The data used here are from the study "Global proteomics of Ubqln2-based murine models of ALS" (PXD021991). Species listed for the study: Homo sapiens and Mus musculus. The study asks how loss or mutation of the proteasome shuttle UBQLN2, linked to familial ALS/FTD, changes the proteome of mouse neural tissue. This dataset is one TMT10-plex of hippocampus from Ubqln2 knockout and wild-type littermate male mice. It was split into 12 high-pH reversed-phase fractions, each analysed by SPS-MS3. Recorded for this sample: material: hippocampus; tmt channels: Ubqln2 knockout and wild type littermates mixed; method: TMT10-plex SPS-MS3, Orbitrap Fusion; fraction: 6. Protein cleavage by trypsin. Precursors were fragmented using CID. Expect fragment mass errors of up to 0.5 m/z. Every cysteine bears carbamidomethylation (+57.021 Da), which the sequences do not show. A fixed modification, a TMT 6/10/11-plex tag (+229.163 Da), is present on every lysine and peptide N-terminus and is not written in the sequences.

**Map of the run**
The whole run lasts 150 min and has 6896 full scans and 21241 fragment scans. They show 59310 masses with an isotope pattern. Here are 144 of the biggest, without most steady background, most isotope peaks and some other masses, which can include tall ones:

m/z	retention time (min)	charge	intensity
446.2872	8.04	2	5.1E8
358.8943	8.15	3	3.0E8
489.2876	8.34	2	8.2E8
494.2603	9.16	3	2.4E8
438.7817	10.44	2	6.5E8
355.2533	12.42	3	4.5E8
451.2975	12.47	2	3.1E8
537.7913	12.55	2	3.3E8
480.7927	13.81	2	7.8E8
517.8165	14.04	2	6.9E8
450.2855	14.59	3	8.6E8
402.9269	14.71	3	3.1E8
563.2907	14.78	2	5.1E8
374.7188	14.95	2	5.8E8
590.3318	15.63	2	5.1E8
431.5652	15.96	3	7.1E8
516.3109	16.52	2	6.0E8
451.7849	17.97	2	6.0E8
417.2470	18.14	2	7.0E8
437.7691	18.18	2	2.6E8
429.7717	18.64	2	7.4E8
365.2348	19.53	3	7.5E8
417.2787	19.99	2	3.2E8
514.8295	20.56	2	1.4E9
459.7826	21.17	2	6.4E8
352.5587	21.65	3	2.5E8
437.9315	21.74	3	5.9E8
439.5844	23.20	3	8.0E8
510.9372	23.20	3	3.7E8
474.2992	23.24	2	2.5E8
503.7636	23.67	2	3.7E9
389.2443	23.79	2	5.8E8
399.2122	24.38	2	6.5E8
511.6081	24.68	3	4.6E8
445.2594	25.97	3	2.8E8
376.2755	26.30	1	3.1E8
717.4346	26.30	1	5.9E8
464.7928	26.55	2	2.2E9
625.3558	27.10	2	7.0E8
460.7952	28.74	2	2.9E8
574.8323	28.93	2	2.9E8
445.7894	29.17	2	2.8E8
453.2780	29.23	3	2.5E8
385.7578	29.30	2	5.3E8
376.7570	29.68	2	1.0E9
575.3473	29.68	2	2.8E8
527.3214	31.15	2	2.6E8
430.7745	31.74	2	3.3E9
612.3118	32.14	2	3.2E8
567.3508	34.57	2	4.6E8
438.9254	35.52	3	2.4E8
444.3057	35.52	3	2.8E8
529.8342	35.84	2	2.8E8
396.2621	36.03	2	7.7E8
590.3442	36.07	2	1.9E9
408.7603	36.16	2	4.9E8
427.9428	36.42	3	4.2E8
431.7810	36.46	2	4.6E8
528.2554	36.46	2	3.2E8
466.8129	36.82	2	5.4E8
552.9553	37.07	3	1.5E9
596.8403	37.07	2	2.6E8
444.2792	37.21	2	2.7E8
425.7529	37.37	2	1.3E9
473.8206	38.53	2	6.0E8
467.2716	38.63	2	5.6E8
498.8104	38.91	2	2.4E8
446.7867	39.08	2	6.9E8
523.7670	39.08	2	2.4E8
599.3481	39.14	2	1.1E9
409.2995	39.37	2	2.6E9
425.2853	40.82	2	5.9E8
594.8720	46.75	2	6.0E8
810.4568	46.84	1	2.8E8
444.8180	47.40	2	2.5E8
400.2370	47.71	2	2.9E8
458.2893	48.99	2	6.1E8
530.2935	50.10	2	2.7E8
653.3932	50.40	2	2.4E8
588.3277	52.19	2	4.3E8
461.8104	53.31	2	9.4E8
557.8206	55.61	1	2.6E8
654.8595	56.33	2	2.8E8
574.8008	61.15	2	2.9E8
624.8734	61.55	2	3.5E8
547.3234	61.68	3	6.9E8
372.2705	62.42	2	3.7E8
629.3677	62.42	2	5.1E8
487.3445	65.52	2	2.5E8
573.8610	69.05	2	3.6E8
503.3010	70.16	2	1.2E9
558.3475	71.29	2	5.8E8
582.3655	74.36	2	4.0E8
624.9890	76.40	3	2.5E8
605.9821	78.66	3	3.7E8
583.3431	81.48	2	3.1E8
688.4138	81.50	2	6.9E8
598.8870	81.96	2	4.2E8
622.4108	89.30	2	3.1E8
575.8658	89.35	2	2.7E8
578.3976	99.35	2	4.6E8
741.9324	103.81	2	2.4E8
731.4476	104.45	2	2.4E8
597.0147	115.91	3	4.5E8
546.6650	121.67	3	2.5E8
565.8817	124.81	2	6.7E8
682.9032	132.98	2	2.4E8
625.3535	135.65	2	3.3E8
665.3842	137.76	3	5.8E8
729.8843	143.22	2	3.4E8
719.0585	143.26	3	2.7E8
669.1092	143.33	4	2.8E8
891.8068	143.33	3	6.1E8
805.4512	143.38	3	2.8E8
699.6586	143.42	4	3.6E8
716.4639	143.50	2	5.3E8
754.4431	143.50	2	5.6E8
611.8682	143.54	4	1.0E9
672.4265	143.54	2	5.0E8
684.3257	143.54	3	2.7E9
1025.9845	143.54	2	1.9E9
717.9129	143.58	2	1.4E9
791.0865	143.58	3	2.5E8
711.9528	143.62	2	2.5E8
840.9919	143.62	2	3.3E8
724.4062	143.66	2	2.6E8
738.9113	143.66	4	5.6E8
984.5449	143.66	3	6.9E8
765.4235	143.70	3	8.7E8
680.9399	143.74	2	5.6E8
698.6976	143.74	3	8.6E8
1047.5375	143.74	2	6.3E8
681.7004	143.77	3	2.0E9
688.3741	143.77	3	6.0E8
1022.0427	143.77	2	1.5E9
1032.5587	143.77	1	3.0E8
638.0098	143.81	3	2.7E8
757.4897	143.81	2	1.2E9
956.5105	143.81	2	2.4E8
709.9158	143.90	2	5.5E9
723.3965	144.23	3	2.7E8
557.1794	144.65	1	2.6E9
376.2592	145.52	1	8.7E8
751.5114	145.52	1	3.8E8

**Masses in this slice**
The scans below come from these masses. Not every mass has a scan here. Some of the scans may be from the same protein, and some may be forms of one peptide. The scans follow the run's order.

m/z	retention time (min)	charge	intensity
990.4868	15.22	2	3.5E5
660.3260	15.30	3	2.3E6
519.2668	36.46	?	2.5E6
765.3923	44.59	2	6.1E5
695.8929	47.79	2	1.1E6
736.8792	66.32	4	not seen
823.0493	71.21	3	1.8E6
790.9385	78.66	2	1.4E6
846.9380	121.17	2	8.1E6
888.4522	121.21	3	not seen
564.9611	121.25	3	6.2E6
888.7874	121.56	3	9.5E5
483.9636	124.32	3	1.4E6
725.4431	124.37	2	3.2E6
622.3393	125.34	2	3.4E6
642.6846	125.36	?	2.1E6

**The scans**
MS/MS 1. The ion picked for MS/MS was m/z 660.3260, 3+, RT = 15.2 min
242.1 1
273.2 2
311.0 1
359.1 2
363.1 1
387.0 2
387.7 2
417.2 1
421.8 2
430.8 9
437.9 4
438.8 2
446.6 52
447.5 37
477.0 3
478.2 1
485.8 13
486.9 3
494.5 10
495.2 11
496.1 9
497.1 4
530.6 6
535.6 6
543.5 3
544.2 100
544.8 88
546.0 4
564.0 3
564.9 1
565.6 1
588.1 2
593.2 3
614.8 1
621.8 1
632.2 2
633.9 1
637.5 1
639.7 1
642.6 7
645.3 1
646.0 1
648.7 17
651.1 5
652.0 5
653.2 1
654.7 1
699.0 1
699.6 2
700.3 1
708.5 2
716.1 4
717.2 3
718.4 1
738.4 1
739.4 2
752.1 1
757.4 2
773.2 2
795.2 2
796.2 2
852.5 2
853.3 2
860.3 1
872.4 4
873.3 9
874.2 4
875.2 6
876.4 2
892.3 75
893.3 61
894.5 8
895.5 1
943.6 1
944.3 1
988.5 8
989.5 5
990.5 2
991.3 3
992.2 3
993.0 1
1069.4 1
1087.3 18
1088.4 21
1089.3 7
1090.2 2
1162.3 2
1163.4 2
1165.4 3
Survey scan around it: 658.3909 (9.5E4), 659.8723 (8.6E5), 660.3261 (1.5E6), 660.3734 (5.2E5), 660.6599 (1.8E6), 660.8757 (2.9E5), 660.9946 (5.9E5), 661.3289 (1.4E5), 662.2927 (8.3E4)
Assignments:
477.0 → y4
564.0 → y5
651.1 → y6
795.2 → y8
892.3 → y9
446.6 → y9^2
991.3 → y10
716.1 → b5
430.8 → b7^2
988.5 → b8
494.5 → b8^2
1087.3 → b9
544.2 → b9^2
852.5 → b16^2
564.9 → y5 M+1
989.5 → b8 M+1
Call: TEGAQGSQVPGSSSNSTR, probability 0.99

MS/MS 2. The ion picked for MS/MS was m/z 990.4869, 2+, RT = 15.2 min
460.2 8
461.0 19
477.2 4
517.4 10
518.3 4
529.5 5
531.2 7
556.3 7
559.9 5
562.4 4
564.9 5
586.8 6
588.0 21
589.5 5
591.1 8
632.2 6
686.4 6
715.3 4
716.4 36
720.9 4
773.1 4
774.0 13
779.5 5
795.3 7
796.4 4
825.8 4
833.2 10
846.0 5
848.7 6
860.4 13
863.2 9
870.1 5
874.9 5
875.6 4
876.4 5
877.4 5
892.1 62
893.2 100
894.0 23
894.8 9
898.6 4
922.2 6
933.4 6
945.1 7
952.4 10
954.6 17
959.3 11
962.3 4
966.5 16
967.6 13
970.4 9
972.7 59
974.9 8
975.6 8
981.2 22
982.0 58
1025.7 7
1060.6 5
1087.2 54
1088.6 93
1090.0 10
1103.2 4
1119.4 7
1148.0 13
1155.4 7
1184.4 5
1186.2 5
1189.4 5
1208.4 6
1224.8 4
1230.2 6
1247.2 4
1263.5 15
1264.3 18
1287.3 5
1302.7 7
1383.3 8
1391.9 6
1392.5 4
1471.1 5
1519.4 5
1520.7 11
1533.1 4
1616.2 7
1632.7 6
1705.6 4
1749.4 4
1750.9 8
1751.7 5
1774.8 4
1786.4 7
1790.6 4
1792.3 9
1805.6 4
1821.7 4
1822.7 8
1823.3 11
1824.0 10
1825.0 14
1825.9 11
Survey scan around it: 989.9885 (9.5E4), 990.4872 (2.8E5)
Assignments:
477.2 → y4
795.3 → y8
892.1 → y9
1119.4 → y11
1263.5 → y13
632.2 → y13^2
460.2 → b2
588.0 → b4
716.4 → b5
773.1 → b6
860.4 → b7
1087.2 → b9
1184.4 → b10
1189.4 → y12-NH3
970.4 → b8-H2O
796.4 → y8 M+1
Call: TEGAQGSQVPGSSSNSTR as its M+1 isotope, probability 0.99

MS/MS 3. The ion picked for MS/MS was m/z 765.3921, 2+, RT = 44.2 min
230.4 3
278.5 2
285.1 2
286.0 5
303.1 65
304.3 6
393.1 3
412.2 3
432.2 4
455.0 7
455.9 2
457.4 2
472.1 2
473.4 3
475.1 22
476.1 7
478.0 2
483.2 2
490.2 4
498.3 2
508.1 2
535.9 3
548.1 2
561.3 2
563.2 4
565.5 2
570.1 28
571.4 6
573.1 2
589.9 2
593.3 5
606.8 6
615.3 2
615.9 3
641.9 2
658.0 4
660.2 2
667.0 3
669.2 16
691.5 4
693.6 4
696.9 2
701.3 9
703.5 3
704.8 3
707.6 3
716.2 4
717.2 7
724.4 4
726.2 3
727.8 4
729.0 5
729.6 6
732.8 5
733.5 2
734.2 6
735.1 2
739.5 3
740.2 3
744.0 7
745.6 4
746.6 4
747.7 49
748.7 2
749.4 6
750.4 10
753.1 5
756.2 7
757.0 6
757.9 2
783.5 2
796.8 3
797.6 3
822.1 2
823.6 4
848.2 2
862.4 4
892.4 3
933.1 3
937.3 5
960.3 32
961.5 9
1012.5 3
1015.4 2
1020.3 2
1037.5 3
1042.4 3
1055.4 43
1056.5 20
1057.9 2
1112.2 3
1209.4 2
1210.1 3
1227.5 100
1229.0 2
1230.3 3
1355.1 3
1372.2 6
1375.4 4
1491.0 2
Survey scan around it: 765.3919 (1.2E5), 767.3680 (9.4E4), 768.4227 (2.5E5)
Assignments:
303.1 → y2
475.1 → y4
960.3 → y9
455.0 → b2
570.1 → b3
669.2 → b4
726.2 → b5
1055.4 → b8
1227.5 → b10
285.1 → y2-H2O
286.0 → y2-NH3
573.1 → y5-NH3
1037.5 → b8-H2O
1209.4 → b10-H2O
455.9 → b2 M+1
476.1 → y4 M+1
961.5 → y9 M+1
1056.5 → b8 M+1
Call: PQDVGTLDGDQR, probability 0.99

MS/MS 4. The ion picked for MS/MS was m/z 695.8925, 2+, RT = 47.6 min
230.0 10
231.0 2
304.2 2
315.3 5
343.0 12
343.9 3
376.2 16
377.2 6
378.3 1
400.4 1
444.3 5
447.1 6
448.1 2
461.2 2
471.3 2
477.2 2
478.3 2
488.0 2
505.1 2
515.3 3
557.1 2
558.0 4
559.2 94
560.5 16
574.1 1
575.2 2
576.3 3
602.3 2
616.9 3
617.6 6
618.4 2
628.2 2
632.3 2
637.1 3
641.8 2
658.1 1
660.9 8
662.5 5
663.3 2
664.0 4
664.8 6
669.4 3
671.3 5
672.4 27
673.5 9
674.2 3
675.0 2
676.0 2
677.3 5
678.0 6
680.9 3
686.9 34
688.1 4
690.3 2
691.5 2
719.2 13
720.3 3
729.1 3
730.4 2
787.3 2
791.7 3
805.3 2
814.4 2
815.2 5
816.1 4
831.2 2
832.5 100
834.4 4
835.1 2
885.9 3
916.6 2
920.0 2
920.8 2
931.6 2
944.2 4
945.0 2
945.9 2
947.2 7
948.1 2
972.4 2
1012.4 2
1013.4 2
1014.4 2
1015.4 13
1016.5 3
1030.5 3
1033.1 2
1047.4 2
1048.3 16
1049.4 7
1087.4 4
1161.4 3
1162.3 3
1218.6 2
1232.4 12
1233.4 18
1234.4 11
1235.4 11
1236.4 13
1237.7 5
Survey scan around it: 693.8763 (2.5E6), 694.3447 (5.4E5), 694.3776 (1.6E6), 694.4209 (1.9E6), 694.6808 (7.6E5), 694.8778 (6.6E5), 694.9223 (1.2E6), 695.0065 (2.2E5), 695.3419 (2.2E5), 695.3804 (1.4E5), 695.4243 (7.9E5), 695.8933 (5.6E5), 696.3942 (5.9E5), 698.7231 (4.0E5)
Assignments:
376.2 → y1
447.1 → y2
575.2 → y3
672.4 → y4
832.5 → y5
1048.3 → y7
343.0 → b1
444.3 → b2
559.2 → b3
719.2 → b4
1015.4 → b7
815.2 → y5-NH3
1030.5 → y7-H2O
686.9 → p-H2O^2
377.2 → y1 M+1
448.1 → y2 M+1
673.5 → y4 M+1
720.3 → b4 M+1
1016.5 → b7 M+1
1049.4 → y7 M+1
Call: LTDCPQAK, probability 0.99

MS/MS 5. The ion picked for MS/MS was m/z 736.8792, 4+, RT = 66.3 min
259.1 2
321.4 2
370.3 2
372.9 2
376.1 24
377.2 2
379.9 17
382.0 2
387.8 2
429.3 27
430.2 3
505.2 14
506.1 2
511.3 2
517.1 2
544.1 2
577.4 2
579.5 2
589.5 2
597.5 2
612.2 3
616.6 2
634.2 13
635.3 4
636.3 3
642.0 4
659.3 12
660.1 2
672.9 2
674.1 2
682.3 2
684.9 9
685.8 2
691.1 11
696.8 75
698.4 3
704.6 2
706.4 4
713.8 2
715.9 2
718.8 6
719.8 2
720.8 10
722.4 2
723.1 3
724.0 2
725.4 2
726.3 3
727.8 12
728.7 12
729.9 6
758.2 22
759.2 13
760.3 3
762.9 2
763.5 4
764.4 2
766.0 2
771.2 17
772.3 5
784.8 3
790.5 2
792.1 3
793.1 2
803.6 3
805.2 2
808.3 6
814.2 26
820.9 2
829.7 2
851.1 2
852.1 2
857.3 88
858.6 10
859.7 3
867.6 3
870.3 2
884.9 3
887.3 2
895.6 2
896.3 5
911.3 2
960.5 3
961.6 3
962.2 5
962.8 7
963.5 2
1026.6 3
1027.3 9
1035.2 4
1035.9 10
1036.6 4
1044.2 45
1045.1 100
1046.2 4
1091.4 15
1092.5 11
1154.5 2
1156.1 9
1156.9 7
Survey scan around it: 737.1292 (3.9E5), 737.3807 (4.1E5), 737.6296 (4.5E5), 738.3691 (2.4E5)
Assignments:
376.1 → y1
505.2 → y2
634.2 → y3
960.5 → y14^2
1044.2 → y16^2
696.8 → y16^3
659.3 → b4
758.2 → b5
857.3 → b6
429.3 → b6^2
1154.5 → b9
1027.3 → b17^2
1091.4 → b18^2
1156.1 → b19^2
1035.9 → y16-NH3^2 or y16-H2O^2
377.2 → y1 M+1
506.1 → y2 M+1
635.3 → y3 M+1
660.1 → b4 M+1
759.2 → b5 M+1
Call: TVTQVVPAEGQENGQREEEEEK, probability 0.99

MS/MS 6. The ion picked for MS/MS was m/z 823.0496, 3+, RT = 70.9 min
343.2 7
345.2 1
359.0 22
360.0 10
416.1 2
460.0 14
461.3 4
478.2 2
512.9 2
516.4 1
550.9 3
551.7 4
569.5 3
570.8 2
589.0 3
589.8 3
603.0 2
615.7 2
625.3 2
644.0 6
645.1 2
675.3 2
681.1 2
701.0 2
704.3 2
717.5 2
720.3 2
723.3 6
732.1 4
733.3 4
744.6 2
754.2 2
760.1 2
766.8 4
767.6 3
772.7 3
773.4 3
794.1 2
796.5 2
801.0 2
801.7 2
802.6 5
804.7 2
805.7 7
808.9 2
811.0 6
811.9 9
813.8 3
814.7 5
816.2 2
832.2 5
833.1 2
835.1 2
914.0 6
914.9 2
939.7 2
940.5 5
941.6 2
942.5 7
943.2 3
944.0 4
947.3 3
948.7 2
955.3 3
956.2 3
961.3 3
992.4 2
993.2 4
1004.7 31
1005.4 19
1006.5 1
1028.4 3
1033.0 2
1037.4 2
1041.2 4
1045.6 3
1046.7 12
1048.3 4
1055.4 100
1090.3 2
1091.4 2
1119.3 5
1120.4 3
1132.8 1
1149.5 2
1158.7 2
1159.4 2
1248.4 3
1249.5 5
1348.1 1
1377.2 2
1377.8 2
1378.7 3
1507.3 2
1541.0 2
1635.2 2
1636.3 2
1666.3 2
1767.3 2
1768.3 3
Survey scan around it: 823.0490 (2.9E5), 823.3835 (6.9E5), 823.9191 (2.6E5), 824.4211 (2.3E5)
Assignments:
359.0 → y3
460.0 → y4
589.0 → y5
832.2 → y7
961.3 → y8
1090.3 → y9
343.2 → b1
732.1 → b4
947.3 → b6
1048.3 → b7
1119.3 → b8
1248.4 → b9
939.7 → b14^2
1004.7 → b15^2
1055.4 → b16^2
943.2 → y8-H2O
1005.4 → y17-H2O^2
833.1 → y7 M+1
1120.4 → b8 M+1
Call: LPEYSQTAEEEEDQETPSR, probability 0.99

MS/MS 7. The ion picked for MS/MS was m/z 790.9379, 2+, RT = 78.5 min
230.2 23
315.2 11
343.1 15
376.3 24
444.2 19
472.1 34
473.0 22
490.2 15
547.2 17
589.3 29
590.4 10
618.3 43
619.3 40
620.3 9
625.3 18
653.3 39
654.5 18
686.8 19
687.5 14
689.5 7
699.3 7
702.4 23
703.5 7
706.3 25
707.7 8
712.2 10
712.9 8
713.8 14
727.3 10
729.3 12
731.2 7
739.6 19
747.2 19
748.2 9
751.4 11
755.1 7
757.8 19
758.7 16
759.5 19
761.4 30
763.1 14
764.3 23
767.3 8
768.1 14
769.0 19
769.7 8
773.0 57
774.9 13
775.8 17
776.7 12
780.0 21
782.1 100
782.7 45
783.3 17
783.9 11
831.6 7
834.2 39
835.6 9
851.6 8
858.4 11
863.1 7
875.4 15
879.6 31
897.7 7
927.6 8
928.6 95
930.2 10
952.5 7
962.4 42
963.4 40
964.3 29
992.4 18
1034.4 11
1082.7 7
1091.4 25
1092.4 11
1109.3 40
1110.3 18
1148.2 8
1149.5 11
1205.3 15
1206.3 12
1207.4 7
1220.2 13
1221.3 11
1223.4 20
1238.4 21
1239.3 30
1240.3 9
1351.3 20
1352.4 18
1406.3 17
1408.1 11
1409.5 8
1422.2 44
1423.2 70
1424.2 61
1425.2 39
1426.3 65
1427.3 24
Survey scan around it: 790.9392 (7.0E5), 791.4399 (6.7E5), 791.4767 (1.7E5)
Assignments:
376.3 → y1
547.2 → y3
618.3 → y4
747.2 → y5
875.4 → y6
962.4 → y7
1109.3 → y8
1238.4 → y9
343.1 → b1
472.1 → b2
706.3 → b4
834.2 → b5
1034.4 → b7
1205.3 → b9
858.4 → y6-NH3
1091.4 → y8-H2O
315.2 → a1
444.2 → a2
782.1 → p-H2O^2
748.2 → y5 M+1
1110.3 → y8 M+1
1206.3 → b9 M+1
Call: LEFSQEANGK, probability 0.99

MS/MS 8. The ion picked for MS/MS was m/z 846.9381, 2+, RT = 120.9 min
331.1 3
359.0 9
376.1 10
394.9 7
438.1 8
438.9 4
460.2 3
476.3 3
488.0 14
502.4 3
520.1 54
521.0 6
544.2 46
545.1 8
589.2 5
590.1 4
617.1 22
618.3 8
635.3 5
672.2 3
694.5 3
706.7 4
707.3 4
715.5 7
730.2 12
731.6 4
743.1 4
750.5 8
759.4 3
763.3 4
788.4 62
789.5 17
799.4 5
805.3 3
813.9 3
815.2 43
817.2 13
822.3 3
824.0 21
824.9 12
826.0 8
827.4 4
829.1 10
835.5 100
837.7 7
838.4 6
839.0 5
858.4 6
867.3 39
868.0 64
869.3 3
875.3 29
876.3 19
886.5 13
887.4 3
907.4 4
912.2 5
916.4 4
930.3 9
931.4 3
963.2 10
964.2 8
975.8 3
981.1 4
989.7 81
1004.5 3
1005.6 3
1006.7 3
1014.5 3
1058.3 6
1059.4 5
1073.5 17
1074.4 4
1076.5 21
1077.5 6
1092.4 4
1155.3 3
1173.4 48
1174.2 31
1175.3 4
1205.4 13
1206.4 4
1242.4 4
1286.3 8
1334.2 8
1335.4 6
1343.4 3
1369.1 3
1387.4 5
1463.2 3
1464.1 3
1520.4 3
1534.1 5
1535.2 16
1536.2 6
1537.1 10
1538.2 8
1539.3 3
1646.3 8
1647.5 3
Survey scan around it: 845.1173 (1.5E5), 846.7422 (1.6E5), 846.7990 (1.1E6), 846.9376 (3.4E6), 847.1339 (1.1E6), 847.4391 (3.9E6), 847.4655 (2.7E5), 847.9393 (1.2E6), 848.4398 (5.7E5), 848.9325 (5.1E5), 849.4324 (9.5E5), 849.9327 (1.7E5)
Assignments:
520.1 → y4
635.3 → y5
763.3 → y6
963.2 → y8
1076.5 → y9
1205.4 → y10
359.0 → b1
488.0 → b2
617.1 → b3
730.2 → b4
817.2 → b5
930.3 → b6
1173.4 → b8
799.4 → b5-H2O
1155.3 → b8-H2O
331.1 → a1
460.2 → a2
589.2 → a3
837.7 → p-H2O^2
521.0 → y4 M+1
931.4 → b6 M+1
964.2 → y8 M+1
1077.5 → y9 M+1
1174.2 → b8 M+1
1206.4 → y10 M+1
Call: EEELSLQDITMR, probability 0.99

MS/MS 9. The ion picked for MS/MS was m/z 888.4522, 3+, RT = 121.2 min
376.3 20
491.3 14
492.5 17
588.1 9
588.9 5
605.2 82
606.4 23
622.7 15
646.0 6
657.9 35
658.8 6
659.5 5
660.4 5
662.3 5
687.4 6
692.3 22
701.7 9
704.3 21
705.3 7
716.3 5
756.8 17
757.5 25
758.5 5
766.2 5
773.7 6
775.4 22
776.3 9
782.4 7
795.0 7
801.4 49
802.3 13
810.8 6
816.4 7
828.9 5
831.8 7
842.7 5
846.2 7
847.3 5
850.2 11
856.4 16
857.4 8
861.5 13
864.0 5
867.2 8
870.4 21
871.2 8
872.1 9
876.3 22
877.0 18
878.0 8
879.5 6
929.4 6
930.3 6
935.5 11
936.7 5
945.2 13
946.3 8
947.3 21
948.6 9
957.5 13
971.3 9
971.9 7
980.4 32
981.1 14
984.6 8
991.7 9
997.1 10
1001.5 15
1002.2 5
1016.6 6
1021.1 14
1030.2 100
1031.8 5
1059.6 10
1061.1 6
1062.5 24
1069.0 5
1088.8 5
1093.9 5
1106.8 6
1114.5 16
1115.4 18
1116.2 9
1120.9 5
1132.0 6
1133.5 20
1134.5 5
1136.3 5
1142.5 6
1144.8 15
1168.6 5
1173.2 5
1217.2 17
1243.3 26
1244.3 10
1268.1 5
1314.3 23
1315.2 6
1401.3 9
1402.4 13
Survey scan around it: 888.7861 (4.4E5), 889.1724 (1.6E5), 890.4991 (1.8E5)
Assignments:
376.3 → y1
491.3 → y2
605.2 → y3
704.3 → y4
947.3 → y7
1062.5 → y8
1133.5 → y9
831.8 → y14^2
1031.8 → y18^2
1088.8 → y19^2
1001.5 → b7
1114.5 → b8
657.9 → b10^2
945.2 → b16^2
980.4 → b17^2
1030.2 → b18^2
929.4 → y7-H2O
930.3 → y7-NH3
1115.4 → y9-H2O
870.4 → b6-H2O
692.3 → b11-H2O^2
756.8 → b12-H2O^2
1021.1 → b18-H2O^2
701.7 → b11^2 or y12-H2O^2
775.4 → y5 or y13^2
801.4 → b5 or b13^2
705.3 → y4 M+1
1116.2 → y9-H2O M+1
1134.5 → y9 M+1
Call: EQNSLSLLEASEADGDAVNDK, probability 0.99

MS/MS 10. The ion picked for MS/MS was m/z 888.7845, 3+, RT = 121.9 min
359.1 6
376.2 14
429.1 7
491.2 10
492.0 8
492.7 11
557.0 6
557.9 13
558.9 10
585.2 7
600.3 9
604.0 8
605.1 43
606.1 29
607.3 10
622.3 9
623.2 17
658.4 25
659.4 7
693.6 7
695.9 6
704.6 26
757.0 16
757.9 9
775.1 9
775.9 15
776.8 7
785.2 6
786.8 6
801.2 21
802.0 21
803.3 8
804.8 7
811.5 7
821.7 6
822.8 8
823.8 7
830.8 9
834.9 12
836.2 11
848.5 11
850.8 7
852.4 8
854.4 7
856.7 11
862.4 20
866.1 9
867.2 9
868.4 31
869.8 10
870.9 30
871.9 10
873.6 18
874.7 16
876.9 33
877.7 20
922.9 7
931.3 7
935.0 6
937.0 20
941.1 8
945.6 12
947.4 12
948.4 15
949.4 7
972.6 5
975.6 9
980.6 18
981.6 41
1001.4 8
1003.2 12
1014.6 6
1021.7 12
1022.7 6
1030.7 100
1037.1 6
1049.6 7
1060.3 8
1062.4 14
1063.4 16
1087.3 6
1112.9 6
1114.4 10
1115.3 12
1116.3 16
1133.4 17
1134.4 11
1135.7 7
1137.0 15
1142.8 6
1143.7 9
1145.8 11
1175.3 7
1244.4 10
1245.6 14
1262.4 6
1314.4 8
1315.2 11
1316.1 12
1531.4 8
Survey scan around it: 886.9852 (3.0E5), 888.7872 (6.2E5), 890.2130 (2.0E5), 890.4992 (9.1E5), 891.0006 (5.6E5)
Assignments:
376.2 → y1
491.2 → y2
605.1 → y3
947.4 → y7
1062.4 → y8
1133.4 → y9
1262.4 → y10
1001.4 → b7
1114.4 → b8
1314.4 → b10
980.6 → b17^2
1115.3 → y9-H2O
922.9 → y16-H2O^2
757.0 → b12-H2O^2
775.1 → y5 or y13^2
801.2 → b5 or b13^2
1134.4 → y9 M+1
Call: EQNSLSLLEASEADGDAVNDK as its M+1 isotope, probability 0.55 / EQN[+0.9840]SLSLLEASEADGDAVNDK, probability 0.10

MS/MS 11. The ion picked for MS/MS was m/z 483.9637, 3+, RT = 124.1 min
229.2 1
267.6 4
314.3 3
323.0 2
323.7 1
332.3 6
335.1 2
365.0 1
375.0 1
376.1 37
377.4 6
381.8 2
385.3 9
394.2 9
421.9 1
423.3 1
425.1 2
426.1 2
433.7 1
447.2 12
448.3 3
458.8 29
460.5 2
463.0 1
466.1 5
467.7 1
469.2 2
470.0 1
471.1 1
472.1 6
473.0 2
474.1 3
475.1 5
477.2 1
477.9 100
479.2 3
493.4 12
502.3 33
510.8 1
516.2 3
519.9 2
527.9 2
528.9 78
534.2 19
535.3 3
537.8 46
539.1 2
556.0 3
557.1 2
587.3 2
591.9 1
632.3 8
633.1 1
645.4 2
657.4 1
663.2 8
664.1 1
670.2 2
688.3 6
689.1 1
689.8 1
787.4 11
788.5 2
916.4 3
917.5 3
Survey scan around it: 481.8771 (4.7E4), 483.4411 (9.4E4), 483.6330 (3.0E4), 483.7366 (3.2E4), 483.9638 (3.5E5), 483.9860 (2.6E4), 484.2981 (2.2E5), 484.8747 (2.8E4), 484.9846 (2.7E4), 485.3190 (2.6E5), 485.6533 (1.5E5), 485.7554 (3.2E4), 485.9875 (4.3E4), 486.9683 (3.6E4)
Assignments:
376.1 → y1
447.2 → y2
534.2 → y3
267.6 → y3^2
663.2 → y4
332.3 → y4^2
587.3 → b3
688.3 → b4
787.4 → b5
394.2 → b5^2
916.4 → b6
458.8 → b6^2
502.3 → b7^2
537.8 → b8^2
516.2 → y3-H2O
385.3 → b5-H2O^2
493.4 → b7-H2O^2
528.9 → b8-H2O^2
477.9 → p-H2O^3
448.3 → y2 M+1
535.3 → y3 M+1
664.1 → y4 M+1
788.5 → b5 M+1
917.5 → b6 M+1
Call: LLMTVESAK, probability 0.99

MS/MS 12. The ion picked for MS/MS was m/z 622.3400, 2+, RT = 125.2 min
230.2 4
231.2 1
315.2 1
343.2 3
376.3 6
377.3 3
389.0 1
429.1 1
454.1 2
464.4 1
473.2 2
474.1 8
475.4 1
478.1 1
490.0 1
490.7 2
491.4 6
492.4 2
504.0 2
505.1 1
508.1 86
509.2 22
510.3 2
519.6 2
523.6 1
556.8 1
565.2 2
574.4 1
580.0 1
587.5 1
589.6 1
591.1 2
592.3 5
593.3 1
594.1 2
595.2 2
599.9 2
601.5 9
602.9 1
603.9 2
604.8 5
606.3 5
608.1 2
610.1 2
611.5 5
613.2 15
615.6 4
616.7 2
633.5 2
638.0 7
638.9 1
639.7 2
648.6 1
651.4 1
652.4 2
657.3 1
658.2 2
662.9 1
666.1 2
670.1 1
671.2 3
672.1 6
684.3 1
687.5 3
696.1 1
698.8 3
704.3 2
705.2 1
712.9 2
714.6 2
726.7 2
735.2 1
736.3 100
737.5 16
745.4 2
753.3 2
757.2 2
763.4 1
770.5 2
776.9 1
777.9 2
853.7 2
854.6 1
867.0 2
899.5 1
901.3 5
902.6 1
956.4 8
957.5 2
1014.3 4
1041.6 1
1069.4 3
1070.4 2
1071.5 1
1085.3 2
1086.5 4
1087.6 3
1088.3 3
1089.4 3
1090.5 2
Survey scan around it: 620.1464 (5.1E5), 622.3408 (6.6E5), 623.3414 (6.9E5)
Assignments:
508.1 → y4
901.3 → y7
343.2 → b1
474.1 → b2
736.3 → b4
956.4 → b6
1069.4 → b7
606.3 → y5-NH3
753.3 → y6-NH3
613.2 → p-H2O^2
509.2 → y4 M+1
737.5 → b4 M+1
957.5 → b6 M+1
1070.4 → b7 M+1
Call: IMFDYGLR, probability 0.95

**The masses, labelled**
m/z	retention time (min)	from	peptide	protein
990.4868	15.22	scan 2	TEGAQGSQVPGSSSNSTR as its M+1 isotope	Peak1
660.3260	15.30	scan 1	TEGAQGSQVPGSSSNSTR	Peak1
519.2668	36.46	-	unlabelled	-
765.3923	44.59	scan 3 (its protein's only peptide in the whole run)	PQDVGTLDGDQR	Ogfr (rests on one peptide)
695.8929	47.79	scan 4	LTDCPQAK	Peak1
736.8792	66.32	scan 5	TVTQVVPAEGQENGQREEEEEK	Acin1
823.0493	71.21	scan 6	LPEYSQTAEEEEDQETPSR	Acin1
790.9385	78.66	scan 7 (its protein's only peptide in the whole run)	LEFSQEANGK	Rab33a (rests on one peptide)
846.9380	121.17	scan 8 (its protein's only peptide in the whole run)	EEELSLQDITMR	Wasf1 (rests on one peptide)
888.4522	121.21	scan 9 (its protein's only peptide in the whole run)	EQNSLSLLEASEADGDAVNDK	Pnisr (rests on one peptide)
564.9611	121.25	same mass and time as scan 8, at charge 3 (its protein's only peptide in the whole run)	EEELSLQDITMR	Wasf1 (rests on one peptide)
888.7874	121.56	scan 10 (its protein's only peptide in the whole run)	EQNSLSLLEASEADGDAVNDK as its M+1 isotope (uncertain)	Pnisr, if the peptide is right (rests on one peptide)
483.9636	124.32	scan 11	LLMTVESAK	Setd3
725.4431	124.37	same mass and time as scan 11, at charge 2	LLMTVESAK	Setd3
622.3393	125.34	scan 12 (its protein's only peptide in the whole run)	IMFDYGLR	Rabgap1 (rests on one peptide)
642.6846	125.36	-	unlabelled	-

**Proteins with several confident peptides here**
- Scans 1, 2 and 4: 2 peptides of Inactive tyrosine-protein kinase PEAK1 (Peak1, Q69Z38). These scans cover residues 679-686 and 742-759 of its 1735 residues.
- Scans 5 and 6: 2 peptides of Apoptotic chromatin condensation inducer in the nucleus (Acin1, Q9JIX8). These scans cover residues 238-256 and 920-941 of its 1338 residues.